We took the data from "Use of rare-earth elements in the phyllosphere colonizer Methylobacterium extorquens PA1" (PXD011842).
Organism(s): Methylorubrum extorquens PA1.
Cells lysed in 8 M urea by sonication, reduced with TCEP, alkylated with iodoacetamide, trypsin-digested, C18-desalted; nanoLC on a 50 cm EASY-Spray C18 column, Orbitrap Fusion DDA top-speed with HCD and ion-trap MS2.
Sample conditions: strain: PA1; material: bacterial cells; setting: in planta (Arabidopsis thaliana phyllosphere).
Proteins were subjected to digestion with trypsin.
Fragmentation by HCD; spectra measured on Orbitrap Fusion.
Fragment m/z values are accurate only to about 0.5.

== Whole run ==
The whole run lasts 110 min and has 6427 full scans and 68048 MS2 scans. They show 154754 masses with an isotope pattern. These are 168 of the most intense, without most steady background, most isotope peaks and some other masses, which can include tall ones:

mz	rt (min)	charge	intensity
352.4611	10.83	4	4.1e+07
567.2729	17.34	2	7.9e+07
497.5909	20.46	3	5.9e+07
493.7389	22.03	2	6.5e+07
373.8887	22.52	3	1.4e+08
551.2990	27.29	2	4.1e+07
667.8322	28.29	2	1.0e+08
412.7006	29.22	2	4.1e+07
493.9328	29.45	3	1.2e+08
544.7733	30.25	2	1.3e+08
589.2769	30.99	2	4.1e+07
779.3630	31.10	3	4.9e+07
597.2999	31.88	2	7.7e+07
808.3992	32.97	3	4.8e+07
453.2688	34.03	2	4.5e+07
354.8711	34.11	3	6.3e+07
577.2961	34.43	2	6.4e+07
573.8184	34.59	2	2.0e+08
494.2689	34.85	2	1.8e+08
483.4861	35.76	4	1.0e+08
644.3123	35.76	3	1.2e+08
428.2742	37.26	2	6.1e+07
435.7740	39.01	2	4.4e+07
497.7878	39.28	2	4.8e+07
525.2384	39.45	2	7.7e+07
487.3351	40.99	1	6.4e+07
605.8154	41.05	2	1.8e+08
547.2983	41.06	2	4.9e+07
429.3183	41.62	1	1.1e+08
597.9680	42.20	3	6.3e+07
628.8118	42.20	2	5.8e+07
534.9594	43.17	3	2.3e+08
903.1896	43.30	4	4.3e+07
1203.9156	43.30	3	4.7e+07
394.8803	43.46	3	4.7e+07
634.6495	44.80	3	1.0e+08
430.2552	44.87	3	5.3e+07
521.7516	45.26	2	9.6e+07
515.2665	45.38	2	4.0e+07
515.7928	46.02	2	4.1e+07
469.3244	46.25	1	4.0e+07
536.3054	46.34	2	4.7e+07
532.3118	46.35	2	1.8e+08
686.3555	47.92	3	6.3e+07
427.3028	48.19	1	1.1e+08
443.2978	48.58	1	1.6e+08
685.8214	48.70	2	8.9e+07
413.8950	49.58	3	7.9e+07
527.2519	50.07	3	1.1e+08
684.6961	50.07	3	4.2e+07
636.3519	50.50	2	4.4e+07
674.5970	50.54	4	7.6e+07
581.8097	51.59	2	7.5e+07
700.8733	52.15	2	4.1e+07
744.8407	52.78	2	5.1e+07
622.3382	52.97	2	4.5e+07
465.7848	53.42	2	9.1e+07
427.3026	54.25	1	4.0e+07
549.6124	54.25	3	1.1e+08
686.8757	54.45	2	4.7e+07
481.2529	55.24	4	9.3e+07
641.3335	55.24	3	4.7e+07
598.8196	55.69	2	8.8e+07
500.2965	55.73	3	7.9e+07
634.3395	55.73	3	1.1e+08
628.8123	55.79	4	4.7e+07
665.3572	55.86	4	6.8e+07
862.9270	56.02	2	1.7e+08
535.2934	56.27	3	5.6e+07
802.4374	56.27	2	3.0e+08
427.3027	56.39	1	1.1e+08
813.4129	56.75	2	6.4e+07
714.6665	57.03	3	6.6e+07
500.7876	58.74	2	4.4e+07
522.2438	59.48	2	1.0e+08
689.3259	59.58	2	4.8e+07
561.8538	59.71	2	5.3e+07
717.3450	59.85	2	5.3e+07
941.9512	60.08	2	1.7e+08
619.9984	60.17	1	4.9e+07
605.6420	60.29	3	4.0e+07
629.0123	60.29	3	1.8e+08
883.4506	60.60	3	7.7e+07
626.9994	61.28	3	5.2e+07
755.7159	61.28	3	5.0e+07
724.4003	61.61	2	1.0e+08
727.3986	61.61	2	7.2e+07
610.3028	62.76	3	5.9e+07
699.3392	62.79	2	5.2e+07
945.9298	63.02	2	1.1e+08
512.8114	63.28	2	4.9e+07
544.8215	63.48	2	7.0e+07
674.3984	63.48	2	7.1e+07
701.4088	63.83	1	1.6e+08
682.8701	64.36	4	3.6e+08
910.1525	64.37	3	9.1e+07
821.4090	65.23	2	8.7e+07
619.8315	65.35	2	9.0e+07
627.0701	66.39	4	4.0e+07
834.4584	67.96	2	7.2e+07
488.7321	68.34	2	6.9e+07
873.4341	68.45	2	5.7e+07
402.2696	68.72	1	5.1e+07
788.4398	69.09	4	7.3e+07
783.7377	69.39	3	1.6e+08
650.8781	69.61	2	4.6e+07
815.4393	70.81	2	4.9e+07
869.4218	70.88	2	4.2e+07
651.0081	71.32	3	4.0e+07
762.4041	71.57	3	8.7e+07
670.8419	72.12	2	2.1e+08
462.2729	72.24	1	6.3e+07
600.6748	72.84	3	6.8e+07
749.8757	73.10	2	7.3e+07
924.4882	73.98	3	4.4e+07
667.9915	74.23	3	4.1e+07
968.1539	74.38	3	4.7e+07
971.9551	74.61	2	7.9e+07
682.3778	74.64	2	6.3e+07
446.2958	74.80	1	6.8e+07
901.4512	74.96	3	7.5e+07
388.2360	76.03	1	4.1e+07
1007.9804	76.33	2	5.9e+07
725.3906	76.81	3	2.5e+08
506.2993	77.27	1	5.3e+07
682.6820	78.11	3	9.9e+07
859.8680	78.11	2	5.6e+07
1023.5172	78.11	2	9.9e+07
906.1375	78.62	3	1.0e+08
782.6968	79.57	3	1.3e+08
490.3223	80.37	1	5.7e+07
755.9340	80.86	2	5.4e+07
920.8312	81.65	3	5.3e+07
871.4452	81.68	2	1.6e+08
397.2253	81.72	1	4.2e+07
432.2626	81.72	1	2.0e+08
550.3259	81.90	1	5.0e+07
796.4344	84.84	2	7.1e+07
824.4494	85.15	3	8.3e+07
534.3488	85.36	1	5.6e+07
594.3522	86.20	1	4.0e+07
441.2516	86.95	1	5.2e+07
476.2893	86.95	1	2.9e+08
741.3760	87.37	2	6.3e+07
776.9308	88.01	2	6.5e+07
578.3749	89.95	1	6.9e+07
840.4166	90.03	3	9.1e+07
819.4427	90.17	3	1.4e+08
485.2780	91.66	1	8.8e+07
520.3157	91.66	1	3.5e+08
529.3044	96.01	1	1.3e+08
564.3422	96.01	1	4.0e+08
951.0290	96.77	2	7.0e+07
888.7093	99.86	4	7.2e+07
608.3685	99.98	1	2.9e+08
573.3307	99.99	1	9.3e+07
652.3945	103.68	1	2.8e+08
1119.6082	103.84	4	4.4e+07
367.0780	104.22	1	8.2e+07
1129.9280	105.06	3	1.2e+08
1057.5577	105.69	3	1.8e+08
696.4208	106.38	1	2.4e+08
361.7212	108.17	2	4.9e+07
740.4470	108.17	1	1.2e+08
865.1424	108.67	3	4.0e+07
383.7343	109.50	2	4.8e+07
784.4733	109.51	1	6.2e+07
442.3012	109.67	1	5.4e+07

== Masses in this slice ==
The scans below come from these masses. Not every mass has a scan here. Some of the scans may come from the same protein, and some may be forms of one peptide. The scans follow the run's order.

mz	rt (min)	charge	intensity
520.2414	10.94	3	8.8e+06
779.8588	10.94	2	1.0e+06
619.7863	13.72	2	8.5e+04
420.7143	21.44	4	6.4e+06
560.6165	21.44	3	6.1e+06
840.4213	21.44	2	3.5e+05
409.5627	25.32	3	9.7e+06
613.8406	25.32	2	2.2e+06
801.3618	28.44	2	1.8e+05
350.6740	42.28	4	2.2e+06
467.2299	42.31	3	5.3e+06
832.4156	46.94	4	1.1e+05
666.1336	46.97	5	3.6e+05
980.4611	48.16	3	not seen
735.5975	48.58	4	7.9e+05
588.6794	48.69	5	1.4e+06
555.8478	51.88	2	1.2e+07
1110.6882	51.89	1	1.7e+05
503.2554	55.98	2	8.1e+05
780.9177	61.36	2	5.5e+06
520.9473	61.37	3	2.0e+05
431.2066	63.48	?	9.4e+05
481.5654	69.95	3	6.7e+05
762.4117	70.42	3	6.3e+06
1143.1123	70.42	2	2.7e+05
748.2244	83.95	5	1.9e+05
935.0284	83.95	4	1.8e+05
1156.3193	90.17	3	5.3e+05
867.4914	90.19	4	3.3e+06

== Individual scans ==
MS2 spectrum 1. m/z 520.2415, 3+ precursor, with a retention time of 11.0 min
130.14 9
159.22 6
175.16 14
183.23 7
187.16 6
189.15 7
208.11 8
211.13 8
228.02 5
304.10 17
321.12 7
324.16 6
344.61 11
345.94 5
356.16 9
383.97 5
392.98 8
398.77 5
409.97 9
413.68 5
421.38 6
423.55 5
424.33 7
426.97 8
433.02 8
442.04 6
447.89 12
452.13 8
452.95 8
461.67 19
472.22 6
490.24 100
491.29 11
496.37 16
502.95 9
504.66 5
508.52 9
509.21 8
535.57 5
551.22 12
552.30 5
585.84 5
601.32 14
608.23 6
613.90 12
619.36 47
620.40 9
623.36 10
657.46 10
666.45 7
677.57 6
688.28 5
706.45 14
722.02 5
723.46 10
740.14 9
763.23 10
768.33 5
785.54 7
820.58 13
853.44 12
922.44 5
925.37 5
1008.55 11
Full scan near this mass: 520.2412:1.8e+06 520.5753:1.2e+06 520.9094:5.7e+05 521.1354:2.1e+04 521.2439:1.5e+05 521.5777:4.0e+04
Identified fragments: {"490.24": "y4", "619.36": "y5", "461.67": "y9++ or b10-H2O++", "304.10": "y2", "601.32": "y5-H2O", "706.45": "y6", "175.16": "y1", "820.58": "y8", "551.22": "b5", "613.90": "y12-H2O++", "853.44": "b9", "491.29": "y4 isotope", "1008.55": "y10", "723.46": "y14++", "763.23": "y7", "657.46": "y13-H2O++", "620.40": "y5 isotope", "211.13": "b2-NH3", "666.45": "y13++", "472.22": "y4-H2O", "398.77": "b8++", "922.44": "b10-H2O", "228.02": "b2", "552.30": "b5 isotope", "535.57": "b11++", "504.66": "y10++", "688.28": "y6-H2O"}
Possible peptides:
- LNSHVSTGGSEGEER - 0.99

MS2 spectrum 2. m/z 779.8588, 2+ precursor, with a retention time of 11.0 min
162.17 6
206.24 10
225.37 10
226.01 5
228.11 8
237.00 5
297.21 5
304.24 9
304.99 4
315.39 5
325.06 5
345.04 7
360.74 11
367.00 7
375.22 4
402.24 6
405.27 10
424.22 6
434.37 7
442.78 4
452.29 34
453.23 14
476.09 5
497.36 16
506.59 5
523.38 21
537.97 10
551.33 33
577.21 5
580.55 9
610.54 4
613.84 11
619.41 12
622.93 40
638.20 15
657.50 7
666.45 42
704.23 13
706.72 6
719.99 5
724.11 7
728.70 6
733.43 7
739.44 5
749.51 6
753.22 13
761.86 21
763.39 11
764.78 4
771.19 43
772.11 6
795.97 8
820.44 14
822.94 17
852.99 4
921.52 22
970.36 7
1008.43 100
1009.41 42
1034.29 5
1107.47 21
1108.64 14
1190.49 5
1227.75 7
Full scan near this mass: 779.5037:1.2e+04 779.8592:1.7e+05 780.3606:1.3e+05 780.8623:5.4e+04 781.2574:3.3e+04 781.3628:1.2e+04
The same neutral mass as scan 1, in a different charge state and at about the same time. Recurring here: that scan's b2, b5, y2, y5, y7, y8, y10 and y13++.
Identified fragments: {"1008.43": "y10", "771.19": "prec-H2O++", "666.45": "y13++", "1009.41": "y10 isotope", "622.93": "y12++", "452.29": "b4", "551.33": "b5", "921.52": "y9", "523.38": "a5", "1107.47": "y11", "638.20": "b6", "820.44": "y8", "619.41": "y5", "763.39": "y7", "613.84": "y12-H2O++", "304.24": "y2", "228.11": "b2", "434.37": "b4-H2O", "424.22": "a4", "297.21": "b3-H2O", "739.44": "b7", "315.39": "b3", "610.54": "a6"}
Possible peptides:
- LNSHVSTGGSEGEER - 0.99

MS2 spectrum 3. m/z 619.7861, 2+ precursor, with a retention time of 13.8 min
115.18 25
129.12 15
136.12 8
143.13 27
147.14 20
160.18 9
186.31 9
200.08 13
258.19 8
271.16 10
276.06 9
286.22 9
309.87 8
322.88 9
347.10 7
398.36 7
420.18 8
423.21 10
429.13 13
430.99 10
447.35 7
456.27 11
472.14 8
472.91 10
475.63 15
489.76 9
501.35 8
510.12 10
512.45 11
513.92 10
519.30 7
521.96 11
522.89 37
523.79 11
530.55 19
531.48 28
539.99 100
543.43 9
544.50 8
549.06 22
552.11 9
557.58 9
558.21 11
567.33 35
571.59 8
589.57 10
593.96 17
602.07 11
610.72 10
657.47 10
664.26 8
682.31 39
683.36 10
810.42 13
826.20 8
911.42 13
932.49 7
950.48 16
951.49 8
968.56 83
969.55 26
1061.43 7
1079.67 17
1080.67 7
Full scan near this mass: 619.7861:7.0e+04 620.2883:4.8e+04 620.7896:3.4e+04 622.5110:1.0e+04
Identified fragments: {"539.99": "y10-H2O++", "968.56": "y9", "682.31": "y6", "567.33": "y5", "143.13": "b2", "969.55": "y9 isotope", "115.18": "a2", "549.06": "y10++", "147.14": "y1", "950.48": "y9-H2O", "129.12": "y1-H2O", "429.13": "b5", "810.42": "y7", "911.42": "y8", "456.27": "y8++", "423.21": "y3", "271.16": "b3", "610.72": "prec-H2O++", "683.36": "y6 isotope", "276.06": "y2", "258.19": "y2-H2O", "664.26": "y6-H2O", "447.35": "y8-H2O++"}
Possible peptides:
- AAQGTQDGSFEK - 0.99

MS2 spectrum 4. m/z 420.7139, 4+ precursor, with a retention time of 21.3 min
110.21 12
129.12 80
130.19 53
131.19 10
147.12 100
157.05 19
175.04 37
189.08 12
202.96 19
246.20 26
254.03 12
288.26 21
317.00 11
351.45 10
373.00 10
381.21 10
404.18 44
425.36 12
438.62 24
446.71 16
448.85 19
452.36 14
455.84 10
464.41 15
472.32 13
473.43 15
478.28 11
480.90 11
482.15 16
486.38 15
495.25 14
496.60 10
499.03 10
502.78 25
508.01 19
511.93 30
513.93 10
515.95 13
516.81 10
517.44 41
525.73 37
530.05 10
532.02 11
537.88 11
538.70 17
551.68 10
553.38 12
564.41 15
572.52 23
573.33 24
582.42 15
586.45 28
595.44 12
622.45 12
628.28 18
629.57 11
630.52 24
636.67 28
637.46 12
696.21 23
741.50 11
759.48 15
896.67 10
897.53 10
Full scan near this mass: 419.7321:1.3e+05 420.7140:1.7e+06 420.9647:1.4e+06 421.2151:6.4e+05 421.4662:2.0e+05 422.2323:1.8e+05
Identified fragments: {"147.12": "y1", "129.12": "y1-H2O", "404.18": "y4", "517.44": "y5 or y9++", "525.73": "b9++", "175.04": "b2", "511.93": "b14+++", "246.20": "y2", "630.52": "y6", "696.21": "y12++", "157.05": "b2-H2O", "448.85": "y8++", "582.42": "b10++", "759.48": "y7", "110.21": "immonium H", "896.67": "y8"}
Possible peptides:
- SSDTQQHHELLSAVK - 0.99

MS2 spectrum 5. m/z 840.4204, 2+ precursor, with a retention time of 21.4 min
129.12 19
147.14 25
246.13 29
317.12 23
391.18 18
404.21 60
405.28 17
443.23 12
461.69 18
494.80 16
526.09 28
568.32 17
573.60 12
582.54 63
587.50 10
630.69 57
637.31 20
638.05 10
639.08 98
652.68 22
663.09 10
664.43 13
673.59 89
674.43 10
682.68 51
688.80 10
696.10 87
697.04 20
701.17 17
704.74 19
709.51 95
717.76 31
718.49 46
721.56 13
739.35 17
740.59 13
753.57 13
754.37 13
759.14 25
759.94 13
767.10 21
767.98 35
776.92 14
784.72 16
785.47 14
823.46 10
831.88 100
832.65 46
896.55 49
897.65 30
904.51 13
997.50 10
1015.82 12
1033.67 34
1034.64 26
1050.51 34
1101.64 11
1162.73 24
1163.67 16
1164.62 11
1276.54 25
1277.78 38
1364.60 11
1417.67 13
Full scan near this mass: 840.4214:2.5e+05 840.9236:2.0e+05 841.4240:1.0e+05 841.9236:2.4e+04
Same neutral mass as scan 4, at another charge and at about the same time. The peaks in common include that scan's b10++, y2, y4, y6, y8 and y12++.
Identified fragments: {"831.88": "prec-H2O++", "639.08": "b11++", "696.10": "y12++", "582.54": "b10++", "404.21": "y4", "630.69": "y6", "682.68": "b12++", "896.55": "y8", "1050.51": "b9", "1033.67": "y9", "717.76": "b13++", "897.65": "y8 isotope", "246.13": "y2", "1034.64": "y9 isotope", "147.14": "y1 or a2", "1276.54": "b11", "317.12": "y3", "129.12": "y1-H2O", "391.18": "b4", "405.28": "y4 isotope", "1417.67": "b13-NH3", "753.57": "y13++", "904.51": "b8-NH3"}
Possible peptides:
- SSDTQQHHELLSAVK - 0.99

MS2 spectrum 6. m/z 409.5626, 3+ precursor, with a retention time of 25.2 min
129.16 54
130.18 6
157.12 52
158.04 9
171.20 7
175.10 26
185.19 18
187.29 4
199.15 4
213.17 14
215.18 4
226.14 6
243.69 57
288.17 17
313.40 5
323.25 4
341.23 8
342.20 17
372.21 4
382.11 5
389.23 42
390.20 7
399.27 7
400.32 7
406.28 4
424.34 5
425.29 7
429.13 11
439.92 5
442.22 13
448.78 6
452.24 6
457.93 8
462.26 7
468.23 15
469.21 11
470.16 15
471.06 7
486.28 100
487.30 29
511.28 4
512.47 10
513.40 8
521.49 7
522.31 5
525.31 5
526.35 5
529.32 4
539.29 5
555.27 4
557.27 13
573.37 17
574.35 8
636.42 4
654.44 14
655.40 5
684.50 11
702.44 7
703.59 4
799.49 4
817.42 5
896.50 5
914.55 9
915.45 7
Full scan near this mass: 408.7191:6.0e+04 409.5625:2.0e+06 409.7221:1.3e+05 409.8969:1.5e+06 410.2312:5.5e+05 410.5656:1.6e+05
Identified fragments: {"486.28": "y4", "243.69": "y4++", "389.23": "y3", "487.30": "y4 isotope", "175.10": "y1", "185.19": "b2", "573.37": "y5", "288.17": "y2", "470.16": "b9++", "468.23": "y4-H2O", "654.44": "b6", "914.55": "y8", "457.93": "y8++", "574.35": "y5 isotope", "390.20": "y3 isotope", "915.45": "y8 isotope", "702.44": "y6", "817.42": "y7", "525.31": "b5", "896.50": "y8-H2O", "655.40": "b6 isotope", "703.59": "y6 isotope", "372.21": "y3-NH3"}
Possible peptides:
- ALKPDESPTLR - 0.99

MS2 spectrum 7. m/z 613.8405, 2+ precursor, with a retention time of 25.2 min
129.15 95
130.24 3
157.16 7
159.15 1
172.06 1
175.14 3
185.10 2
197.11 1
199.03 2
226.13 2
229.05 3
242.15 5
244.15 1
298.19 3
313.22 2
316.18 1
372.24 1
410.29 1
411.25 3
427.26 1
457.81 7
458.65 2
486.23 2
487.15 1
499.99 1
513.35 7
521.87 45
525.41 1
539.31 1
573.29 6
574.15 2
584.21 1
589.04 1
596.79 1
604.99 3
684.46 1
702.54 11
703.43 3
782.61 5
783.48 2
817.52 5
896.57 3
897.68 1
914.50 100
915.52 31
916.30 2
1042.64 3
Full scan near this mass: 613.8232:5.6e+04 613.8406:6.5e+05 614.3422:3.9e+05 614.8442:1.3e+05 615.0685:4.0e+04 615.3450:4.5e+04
The same neutral mass as scan 6, in a different charge state and at about the same time. The peaks in common include that scan's y1, y5, y6, y7, y8 and y8++.
Identified fragments: {"914.50": "y8", "521.87": "y9++", "915.52": "y8 isotope", "702.54": "y6", "457.81": "y8++", "573.29": "y5", "817.52": "y7", "1042.64": "y9", "896.57": "y8-H2O", "604.99": "prec-H2O++", "175.14": "y1", "703.43": "y6 isotope", "574.15": "y5 isotope", "897.68": "y8-H2O isotope"}
Possible peptides:
- ALKPDESPTLR - 0.99

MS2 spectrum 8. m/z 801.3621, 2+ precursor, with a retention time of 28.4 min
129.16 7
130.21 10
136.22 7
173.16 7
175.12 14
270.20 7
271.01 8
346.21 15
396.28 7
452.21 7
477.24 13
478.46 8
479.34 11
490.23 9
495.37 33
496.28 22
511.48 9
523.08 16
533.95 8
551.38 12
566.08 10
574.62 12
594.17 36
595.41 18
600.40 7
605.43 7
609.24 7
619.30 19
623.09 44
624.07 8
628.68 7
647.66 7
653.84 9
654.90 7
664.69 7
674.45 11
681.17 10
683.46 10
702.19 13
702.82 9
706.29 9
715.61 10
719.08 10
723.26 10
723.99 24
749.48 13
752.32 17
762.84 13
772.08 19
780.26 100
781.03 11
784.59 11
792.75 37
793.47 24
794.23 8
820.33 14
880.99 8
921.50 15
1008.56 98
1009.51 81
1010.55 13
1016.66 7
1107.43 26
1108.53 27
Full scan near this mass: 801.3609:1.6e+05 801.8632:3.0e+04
Compared with scan 2, the neutral mass is about 43.01 Da heavier. Recurring here: scan 2's y5, y8, y9, y10, y11 and y12++. Moved by the same mass: scan 2's b2 to 271.01, b4 to 495.37, b5 to 594.17, b6 to 681.17.
Identified fragments: {"1008.56": "y10", "623.09": "y12++", "792.75": "prec-H2O++", "594.17": "b5", "495.37": "b4", "1107.43": "y11", "619.30": "y5", "921.50": "y9", "175.12": "y1", "820.33": "y8", "477.24": "b4-H2O", "723.26": "y14++", "681.17": "b6", "490.23": "y4", "706.29": "y6", "271.01": "b2", "452.21": "y9-H2O++", "129.16": "a1"}
Possible peptides:
- [Carbamyl]-LNSHVSTGGSEGEER - 0.85

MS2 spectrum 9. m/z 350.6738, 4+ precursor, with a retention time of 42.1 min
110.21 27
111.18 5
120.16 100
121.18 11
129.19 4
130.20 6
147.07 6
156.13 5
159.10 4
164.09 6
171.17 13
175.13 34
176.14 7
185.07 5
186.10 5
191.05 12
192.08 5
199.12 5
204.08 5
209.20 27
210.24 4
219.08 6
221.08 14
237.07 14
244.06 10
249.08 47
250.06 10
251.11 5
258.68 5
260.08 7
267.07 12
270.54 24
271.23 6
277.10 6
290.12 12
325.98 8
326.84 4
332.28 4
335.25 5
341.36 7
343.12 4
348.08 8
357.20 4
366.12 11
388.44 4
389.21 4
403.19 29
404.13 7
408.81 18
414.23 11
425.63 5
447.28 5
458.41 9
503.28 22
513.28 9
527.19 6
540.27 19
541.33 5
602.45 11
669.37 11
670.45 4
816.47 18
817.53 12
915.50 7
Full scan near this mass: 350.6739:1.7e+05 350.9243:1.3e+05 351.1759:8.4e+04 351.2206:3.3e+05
Identified fragments: {"120.16": "immonium F", "175.13": "y1", "403.19": "y3", "540.27": "y4", "816.47": "y6", "408.81": "y6++", "290.12": "y2", "817.53": "y6 isotope", "191.05": "a2", "669.37": "y5", "366.12": "b6++", "458.41": "y7++", "348.08": "b3", "404.13": "y3 isotope", "915.50": "y7", "219.08": "b2", "335.25": "y5++", "541.33": "y4 isotope", "357.20": "b6-H2O++", "670.45": "y5 isotope"}
Possible peptides:
- AFEHVFEHLDR - 0.99

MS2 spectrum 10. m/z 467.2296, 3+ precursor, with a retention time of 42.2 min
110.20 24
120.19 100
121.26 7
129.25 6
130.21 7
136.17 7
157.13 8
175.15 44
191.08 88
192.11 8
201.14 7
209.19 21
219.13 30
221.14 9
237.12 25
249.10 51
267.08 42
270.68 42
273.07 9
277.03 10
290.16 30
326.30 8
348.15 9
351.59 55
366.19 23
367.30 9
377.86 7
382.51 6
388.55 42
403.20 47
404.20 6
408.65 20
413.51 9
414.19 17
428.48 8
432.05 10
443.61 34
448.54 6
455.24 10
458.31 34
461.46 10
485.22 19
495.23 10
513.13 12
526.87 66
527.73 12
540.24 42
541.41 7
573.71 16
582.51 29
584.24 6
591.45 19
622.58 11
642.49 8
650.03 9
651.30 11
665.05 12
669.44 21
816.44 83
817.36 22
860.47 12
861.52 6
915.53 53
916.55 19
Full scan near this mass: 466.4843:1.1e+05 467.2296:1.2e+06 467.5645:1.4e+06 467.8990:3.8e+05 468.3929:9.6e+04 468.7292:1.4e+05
The same neutral mass as scan 9, at another charge and at about the same time. The peaks in common include that scan's y2, y3, y4, y5, y6, y6++, y7 and y7++.
Identified fragments: {"120.19": "immonium F", "191.08": "a2", "816.44": "y6", "526.87": "y8++", "351.59": "y8+++", "915.53": "y7", "403.20": "y3", "175.15": "y1", "270.68": "y4++", "540.24": "y4", "443.61": "y10+++", "458.31": "y7++", "290.16": "y2", "219.13": "b2", "366.19": "b6++", "817.36": "y6 isotope", "669.44": "y5", "408.65": "y6++", "591.45": "y9++", "916.55": "y7 isotope", "485.22": "b4", "860.47": "b7", "665.05": "y10++", "651.30": "y5-H2O", "461.46": "prec-H2O+++", "273.07": "y6+++ or y2-NH3", "348.15": "b3", "326.30": "y5-H2O++", "157.13": "y1-H2O", "201.14": "b2-H2O", "541.41": "y4 isotope", "404.20": "y3 isotope", "584.24": "b5", "861.52": "b7 isotope"}
Possible peptides:
- AFEHVFEHLDR - 0.99

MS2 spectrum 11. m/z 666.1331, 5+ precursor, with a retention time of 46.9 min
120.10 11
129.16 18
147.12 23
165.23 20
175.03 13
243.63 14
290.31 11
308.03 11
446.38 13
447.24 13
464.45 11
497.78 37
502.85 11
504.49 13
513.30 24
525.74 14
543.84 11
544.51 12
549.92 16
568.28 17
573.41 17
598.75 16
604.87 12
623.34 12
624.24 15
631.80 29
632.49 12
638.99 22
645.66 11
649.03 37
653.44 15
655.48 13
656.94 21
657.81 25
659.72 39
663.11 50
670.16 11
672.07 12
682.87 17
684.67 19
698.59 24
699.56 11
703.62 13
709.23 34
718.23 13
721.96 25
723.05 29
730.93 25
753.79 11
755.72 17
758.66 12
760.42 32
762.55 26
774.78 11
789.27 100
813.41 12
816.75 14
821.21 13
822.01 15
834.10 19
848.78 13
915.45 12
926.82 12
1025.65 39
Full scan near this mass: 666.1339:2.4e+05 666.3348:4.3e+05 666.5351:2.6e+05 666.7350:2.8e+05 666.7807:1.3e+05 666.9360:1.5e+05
Identified fragments: {"1025.65": "y20++", "497.78": "y9++", "762.55": "y14++", "698.59": "y13++", "147.12": "a2", "525.74": "b9++", "446.38": "y4", "175.03": "y1 or b2", "120.10": "immonium F"}
Possible peptides:
- SSDTQQHHELLSAVKAAQGTQDGSFEKAVTR - 0.99

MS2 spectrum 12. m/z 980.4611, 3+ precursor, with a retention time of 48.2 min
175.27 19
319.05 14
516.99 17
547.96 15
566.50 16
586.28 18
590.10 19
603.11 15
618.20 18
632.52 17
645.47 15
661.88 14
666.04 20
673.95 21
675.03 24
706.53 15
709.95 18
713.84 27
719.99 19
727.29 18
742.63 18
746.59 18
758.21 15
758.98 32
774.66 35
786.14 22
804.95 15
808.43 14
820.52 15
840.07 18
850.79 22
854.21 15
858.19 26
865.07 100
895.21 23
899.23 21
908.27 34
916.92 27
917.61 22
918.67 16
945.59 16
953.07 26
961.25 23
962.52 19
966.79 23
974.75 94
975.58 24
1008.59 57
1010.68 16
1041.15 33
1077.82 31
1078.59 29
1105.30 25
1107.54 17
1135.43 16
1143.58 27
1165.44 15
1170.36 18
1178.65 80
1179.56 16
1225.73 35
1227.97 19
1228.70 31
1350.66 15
Relative to scan 2, this peptide measures about 1380.66 Da heavier. Recurring here: scan 2's y8, y10 and y11.
Identified fragments: {"865.07": "y23+++", "974.75": "prec-H2O+++", "1178.65": "y21++", "1008.59": "y10", "774.66": "b21+++", "1225.73": "b22++ or b10", "916.92": "b15++", "858.19": "y16++", "1105.30": "y20++", "966.79": "b16++", "786.14": "y21+++", "673.95": "b17+++", "1227.97": "y22++", "175.27": "y1", "1107.54": "y11", "706.53": "y6", "804.95": "b13++", "820.52": "y8"}
Possible peptides:
- AFEHVFEHLDRLNSHVSTGGSEGEER - 0.90

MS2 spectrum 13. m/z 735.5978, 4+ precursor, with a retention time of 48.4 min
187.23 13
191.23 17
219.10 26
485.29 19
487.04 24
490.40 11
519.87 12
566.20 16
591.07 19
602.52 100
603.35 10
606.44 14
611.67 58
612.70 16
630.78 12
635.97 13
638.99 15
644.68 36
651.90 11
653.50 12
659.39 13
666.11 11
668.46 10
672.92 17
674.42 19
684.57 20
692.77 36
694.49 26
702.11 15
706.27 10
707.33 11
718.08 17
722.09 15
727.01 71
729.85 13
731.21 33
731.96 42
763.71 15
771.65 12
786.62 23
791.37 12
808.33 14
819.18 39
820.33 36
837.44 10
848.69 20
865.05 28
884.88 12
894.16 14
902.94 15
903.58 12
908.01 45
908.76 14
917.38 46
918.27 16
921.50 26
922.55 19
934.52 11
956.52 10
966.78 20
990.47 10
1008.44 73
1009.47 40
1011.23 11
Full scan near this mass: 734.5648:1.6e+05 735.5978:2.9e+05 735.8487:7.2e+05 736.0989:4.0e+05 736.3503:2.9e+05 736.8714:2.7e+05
The same neutral mass as scan 12, in a different charge state and at about the same time. Shared peaks include that scan's b15++, b16++, y6, y8 and y10.
Identified fragments: {"1008.44": "y10", "611.67": "b15+++", "917.38": "b15++", "908.01": "y24+++ or b15-H2O++", "1009.47": "y10 isotope", "819.18": "y22+++", "644.68": "b16+++", "820.33": "y8", "921.50": "y9", "219.10": "b2", "848.69": "b14++", "966.78": "b16++", "485.29": "b4", "922.55": "y9 isotope", "706.27": "y6"}
Possible peptides:
- AFEHVFEHLDRLNSHVSTGGSEGEER - 0.99

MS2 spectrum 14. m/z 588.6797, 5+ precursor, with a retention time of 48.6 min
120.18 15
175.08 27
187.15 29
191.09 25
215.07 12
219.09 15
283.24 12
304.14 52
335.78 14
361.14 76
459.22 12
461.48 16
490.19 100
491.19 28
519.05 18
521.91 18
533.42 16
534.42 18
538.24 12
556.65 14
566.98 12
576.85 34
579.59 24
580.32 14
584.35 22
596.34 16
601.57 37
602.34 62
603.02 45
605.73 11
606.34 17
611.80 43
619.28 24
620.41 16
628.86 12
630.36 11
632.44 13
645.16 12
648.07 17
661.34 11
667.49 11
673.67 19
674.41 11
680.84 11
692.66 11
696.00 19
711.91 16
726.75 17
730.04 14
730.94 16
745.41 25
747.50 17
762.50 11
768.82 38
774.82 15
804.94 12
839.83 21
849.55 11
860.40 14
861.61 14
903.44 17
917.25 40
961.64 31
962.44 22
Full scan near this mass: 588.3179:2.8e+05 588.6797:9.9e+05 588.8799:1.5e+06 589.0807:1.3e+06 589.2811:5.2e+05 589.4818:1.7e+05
Same neutral mass as scan 13, in a different charge state and at about the same time. The peaks in common include that scan's b2, b15++ and b15+++.
Identified fragments: {"490.19": "y4", "304.14": "y2", "611.80": "b15+++", "917.25": "b15++", "491.19": "y4 isotope", "175.08": "y1", "191.09": "a2", "619.28": "y5", "584.35": "b5", "219.09": "b2", "120.18": "immonium F", "860.40": "b7", "804.94": "b13++"}
Possible peptides:
- AFEHVFEHLDRLNSHVSTGGSEGEER - 0.99

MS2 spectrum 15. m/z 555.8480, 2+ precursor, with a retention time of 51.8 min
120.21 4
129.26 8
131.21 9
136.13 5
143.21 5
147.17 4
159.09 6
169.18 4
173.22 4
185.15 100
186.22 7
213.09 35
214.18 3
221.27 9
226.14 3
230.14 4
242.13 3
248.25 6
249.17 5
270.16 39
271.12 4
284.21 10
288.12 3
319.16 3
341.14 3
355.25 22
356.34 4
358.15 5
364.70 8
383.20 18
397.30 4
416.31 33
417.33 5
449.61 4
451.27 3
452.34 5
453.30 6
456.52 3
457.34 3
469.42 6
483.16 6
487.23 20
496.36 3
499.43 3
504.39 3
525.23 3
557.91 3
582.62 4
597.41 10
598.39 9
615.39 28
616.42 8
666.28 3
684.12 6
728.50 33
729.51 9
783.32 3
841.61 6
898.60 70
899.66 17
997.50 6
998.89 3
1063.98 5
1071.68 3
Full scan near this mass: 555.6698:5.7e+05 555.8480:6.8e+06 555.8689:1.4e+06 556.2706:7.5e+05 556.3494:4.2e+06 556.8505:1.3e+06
Identified fragments: {"185.15": "a2", "898.60": "y9", "270.16": "b3", "213.09": "b2", "416.31": "y4", "728.50": "y7", "615.39": "y6", "355.25": "a4", "487.23": "y5", "383.20": "b4", "899.66": "y9 isotope", "597.41": "y6-H2O", "729.51": "y7 isotope", "129.26": "y1-H2O", "616.42": "y6 isotope", "997.50": "y10", "248.25": "y2", "469.42": "y5-H2O", "841.61": "y8", "417.33": "y4 isotope", "230.14": "y2-H2O", "147.17": "y1", "499.43": "y10++", "242.13": "a3", "496.36": "b5", "319.16": "y3"}
Possible peptides:
- LVGLIQAPATK - 0.99

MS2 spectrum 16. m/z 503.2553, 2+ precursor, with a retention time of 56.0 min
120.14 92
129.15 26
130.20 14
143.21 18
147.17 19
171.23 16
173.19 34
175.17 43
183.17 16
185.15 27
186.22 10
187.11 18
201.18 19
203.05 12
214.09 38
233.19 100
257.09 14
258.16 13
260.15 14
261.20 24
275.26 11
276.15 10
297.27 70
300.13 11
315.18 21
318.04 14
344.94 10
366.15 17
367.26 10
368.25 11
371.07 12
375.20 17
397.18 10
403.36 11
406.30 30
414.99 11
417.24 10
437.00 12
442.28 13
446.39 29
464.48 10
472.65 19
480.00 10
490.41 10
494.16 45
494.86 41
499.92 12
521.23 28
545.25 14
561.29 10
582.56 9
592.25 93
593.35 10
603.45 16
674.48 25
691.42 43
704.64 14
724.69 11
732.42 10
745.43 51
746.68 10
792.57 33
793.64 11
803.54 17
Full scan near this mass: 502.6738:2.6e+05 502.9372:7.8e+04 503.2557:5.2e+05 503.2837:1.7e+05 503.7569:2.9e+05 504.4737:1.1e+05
Identified fragments: {"592.25": "y5", "494.16": "prec-H2O++", "691.42": "y6", "214.09": "b2", "792.57": "y7", "406.30": "y3", "521.23": "y4", "129.15": "y1-H2O", "261.20": "y4++", "315.18": "b3", "147.17": "y1", "257.09": "y2-H2O", "793.64": "y7 isotope", "275.26": "y2", "593.35": "y5 isotope"}
Possible peptides:
- [Carbamyl]-GLTVADMQK - 0.80

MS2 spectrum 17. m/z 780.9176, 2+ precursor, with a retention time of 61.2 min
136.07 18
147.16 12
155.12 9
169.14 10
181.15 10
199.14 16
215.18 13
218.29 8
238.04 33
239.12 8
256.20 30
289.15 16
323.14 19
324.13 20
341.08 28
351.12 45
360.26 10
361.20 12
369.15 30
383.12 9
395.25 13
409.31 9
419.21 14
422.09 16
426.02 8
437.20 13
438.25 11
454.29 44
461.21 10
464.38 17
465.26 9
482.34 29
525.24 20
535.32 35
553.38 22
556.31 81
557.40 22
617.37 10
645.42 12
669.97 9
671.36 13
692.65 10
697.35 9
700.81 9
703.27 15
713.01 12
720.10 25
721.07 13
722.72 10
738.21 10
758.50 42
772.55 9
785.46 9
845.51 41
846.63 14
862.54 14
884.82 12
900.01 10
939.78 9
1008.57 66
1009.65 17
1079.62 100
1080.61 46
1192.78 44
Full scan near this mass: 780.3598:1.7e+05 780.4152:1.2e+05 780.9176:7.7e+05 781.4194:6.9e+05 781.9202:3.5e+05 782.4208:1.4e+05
Identified fragments: {"1079.62": "y11", "556.31": "y6", "1008.57": "y10", "1080.61": "y11 isotope", "1192.78": "y12", "758.50": "y8", "845.51": "y9", "535.32": "b6-H2O", "256.20": "b3", "369.15": "b4", "482.34": "b5", "557.40": "y6 isotope", "553.38": "b6", "136.07": "immonium Y", "464.38": "b5-H2O", "1009.65": "y10 isotope", "289.15": "y3", "862.54": "a9", "846.63": "y9 isotope", "671.36": "y7", "147.16": "y1", "360.26": "y4", "785.46": "b8-H2O", "155.12": "b2", "218.29": "y2"}
Possible peptides:
- GPTLLAYSSDPVAAAK - 0.99

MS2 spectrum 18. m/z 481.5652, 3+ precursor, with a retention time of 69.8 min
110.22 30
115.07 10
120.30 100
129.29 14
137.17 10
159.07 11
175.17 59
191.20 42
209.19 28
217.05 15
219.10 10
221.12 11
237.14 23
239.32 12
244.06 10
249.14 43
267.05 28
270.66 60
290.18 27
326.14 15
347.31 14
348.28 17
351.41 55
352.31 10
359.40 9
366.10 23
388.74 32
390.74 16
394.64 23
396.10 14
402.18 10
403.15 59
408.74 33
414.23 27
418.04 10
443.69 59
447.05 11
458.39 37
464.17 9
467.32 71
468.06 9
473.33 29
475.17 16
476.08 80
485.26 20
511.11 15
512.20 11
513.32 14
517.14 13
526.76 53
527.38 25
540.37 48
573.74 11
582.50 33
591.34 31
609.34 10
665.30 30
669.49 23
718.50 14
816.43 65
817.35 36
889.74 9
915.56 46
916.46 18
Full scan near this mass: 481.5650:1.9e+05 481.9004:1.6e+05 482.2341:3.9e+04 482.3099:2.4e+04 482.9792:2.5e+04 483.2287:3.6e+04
Relative to scan 10, the neutral mass is about 43.01 Da heavier. Recurring here: that scan's y4++, y5, y6, y6++, y7, y7++, y8++ and y9++.
Identified fragments: {"120.30": "immonium F", "816.43": "y6", "270.66": "y4++", "175.17": "y1", "403.15": "y3", "526.76": "y8++", "540.37": "y4", "915.56": "y7", "458.39": "y7++", "817.35": "y6 isotope", "408.74": "y6++", "591.34": "y9++", "110.22": "immonium H", "290.18": "y2", "669.49": "y5", "916.46": "y7 isotope", "115.07": "b1", "609.34": "b5-H2O"}
Possible peptides:
- [Carbamyl]-AFEHVFEHLDR - 0.85

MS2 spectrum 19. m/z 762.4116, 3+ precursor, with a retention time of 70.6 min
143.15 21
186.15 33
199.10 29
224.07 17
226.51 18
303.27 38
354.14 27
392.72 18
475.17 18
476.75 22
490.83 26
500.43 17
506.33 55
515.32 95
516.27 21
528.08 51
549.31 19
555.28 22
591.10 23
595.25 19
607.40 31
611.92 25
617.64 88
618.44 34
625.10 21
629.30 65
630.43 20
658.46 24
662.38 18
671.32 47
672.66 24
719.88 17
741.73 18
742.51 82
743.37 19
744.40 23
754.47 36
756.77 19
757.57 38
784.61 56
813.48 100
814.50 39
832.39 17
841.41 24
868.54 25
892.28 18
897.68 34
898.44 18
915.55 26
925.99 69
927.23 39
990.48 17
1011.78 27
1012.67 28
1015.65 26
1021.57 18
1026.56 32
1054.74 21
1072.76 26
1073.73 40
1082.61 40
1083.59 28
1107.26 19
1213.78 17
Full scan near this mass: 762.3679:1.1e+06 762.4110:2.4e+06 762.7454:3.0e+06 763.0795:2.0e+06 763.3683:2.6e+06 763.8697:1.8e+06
Identified fragments: {"813.48": "y8", "515.32": "y5", "742.51": "y7", "629.30": "y6", "784.61": "b7", "506.33": "b10++", "671.32": "b6", "1082.61": "b11", "814.50": "y8 isotope", "303.27": "y3", "897.68": "b8", "607.40": "b12++", "199.10": "b2-NH3", "1083.59": "b11 isotope", "1011.78": "b10 or b21-H2O++", "1015.65": "y10", "1072.76": "y11", "555.28": "b5-NH3", "516.27": "y5 isotope", "630.43": "y6 isotope", "756.77": "prec-H2O+++", "743.37": "y7 isotope", "392.72": "b7++", "1213.78": "b12"}
Possible peptides:
- TNDKLVILGGAMGTTALNPDGVK - 0.99

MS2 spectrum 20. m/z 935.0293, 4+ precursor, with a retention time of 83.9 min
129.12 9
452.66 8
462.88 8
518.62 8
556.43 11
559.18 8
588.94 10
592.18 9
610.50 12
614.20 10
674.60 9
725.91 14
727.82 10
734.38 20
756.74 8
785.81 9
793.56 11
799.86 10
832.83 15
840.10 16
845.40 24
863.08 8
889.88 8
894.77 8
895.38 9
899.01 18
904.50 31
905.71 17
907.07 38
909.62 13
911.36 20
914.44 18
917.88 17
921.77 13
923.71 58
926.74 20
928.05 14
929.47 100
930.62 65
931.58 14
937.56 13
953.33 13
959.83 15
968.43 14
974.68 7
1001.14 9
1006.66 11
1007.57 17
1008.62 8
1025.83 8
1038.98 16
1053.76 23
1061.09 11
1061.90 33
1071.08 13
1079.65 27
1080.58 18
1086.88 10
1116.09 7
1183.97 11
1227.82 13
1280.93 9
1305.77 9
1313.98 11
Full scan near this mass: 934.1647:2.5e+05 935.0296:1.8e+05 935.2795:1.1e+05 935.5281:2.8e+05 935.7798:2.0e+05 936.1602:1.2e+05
Against scan 17, the neutral mass is about 2176.27 Da heavier. Recurring here: scan 17's y6, y9 and y11.
Identified fragments: {"1079.65": "y11", "845.40": "y9", "1080.58": "y11 isotope", "968.43": "b19++", "1227.82": "b12", "937.56": "b9-NH3", "1071.08": "y21++", "909.62": "y27+++", "556.43": "y6", "1006.66": "y20++", "129.12": "y1-H2O", "1305.77": "y13"}
Possible peptides:
- NRLASIALDGTDVASIKPLLKGPTLLAYSSDPVAAAK - 0.90

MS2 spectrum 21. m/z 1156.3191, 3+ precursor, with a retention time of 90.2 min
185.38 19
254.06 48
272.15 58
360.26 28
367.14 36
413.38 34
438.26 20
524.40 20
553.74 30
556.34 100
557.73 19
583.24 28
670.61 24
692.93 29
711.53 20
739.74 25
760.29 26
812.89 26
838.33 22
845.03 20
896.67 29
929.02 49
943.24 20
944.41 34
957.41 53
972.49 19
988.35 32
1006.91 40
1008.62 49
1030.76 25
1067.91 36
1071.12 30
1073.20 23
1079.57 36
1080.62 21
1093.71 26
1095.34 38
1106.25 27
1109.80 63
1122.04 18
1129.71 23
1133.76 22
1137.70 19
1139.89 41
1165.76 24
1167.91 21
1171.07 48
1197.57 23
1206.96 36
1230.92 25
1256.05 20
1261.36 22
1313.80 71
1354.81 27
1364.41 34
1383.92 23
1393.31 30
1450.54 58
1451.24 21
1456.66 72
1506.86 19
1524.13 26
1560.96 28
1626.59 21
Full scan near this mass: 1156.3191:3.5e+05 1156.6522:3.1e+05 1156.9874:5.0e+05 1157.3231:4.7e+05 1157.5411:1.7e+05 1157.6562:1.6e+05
Compared with scan 20, the neutral mass is about 270.15 Da lighter. Shared peaks include that scan's y6, y11, y20++ and y21++. Shifted by that mass: that scan's b12 to 957.41 (b10 here).
Identified fragments: {"556.34": "y6", "1456.66": "b29++", "272.15": "b3", "957.41": "b10", "1008.62": "y10", "1171.07": "y23++", "1006.91": "y20++", "1095.34": "y33+++", "1079.57": "y11", "1071.12": "y21++", "360.26": "y4", "1560.96": "y16", "1080.62": "y11 isotope", "1256.05": "y25++", "438.26": "b5-H2O", "845.03": "y17++"}
Possible peptides:
- LASIALDGTDVASIKPLLKGPTLLAYSSDPVAAAK - 0.90

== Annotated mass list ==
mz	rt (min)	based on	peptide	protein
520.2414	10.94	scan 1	LNSHVSTGGSEGEER	Uncharacterized protein (A0A1S1PA94)
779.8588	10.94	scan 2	LNSHVSTGGSEGEER	Uncharacterized protein (A0A1S1PA94)
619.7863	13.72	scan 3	AAQGTQDGSFEK	Uncharacterized protein (A0A1S1PA94)
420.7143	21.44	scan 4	SSDTQQHHELLSAVK	Uncharacterized protein (A0A1S1PA94)
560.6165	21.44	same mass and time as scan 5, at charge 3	SSDTQQHHELLSAVK	Uncharacterized protein (A0A1S1PA94)
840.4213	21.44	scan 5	SSDTQQHHELLSAVK	Uncharacterized protein (A0A1S1PA94)
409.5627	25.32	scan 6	ALKPDESPTLR	Uncharacterized protein (A0A1S1PA94)
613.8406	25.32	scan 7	ALKPDESPTLR	Uncharacterized protein (A0A1S1PA94)
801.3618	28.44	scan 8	[Carbamyl]-LNSHVSTGGSEGEER	Uncharacterized protein (A0A1S1PA94)
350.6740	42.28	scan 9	AFEHVFEHLDR	Uncharacterized protein (A0A1S1PA94)
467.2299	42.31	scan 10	AFEHVFEHLDR	Uncharacterized protein (A0A1S1PA94)
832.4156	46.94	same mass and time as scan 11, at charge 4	SSDTQQHHELLSAVKAAQGTQDGSFEKAVTR	Uncharacterized protein (A0A1S1PA94)
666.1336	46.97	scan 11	SSDTQQHHELLSAVKAAQGTQDGSFEKAVTR	Uncharacterized protein (A0A1S1PA94)
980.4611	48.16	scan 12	AFEHVFEHLDRLNSHVSTGGSEGEER	Uncharacterized protein (A0A1S1PA94)
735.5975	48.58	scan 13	AFEHVFEHLDRLNSHVSTGGSEGEER	Uncharacterized protein (A0A1S1PA94)
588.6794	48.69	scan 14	AFEHVFEHLDRLNSHVSTGGSEGEER	Uncharacterized protein (A0A1S1PA94)
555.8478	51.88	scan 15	LVGLIQAPATK	rplJ
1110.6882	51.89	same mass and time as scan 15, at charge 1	LVGLIQAPATK	rplJ
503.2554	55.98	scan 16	[Carbamyl]-GLTVADMQK (uncertain)	rplJ, if the peptide is right
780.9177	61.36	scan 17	GPTLLAYSSDPVAAAK	rplJ
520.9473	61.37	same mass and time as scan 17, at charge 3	GPTLLAYSSDPVAAAK	rplJ
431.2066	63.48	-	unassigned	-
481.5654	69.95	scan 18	[Carbamyl]-AFEHVFEHLDR	Uncharacterized protein (A0A1S1PA94)
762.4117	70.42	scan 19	TNDKLVILGGAMGTTALNPDGVK	rplJ
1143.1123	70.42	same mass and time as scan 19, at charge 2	TNDKLVILGGAMGTTALNPDGVK	rplJ
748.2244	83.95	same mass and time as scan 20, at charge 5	NRLASIALDGTDVASIKPLLKGPTLLAYSSDPVAAAK	rplJ
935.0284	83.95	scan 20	NRLASIALDGTDVASIKPLLKGPTLLAYSSDPVAAAK	rplJ
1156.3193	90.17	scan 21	LASIALDGTDVASIKPLLKGPTLLAYSSDPVAAAK	rplJ
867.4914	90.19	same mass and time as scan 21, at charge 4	LASIALDGTDVASIKPLLKGPTLLAYSSDPVAAAK	rplJ

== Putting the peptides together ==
- Scans 1, 2, 3, 4, 5, 6, 7, 8, 9, 10, 11, 12, 13, 14 and 18: 7 peptides of Uncharacterized protein (BK022_04905, A0A1S1PA94, Methylorubrum extorquens). These scans cover residues 2-69 of its 69 residues.
- Scans 15, 17, 19, 20 and 21: 5 peptides of Large ribosomal subunit protein uL10 (rplJ, A9W8N6, Methylorubrum extorquens). These scans cover residues 55-91, 99-121 and 136-146 of its 172 residues. Scan 16 may belong here too.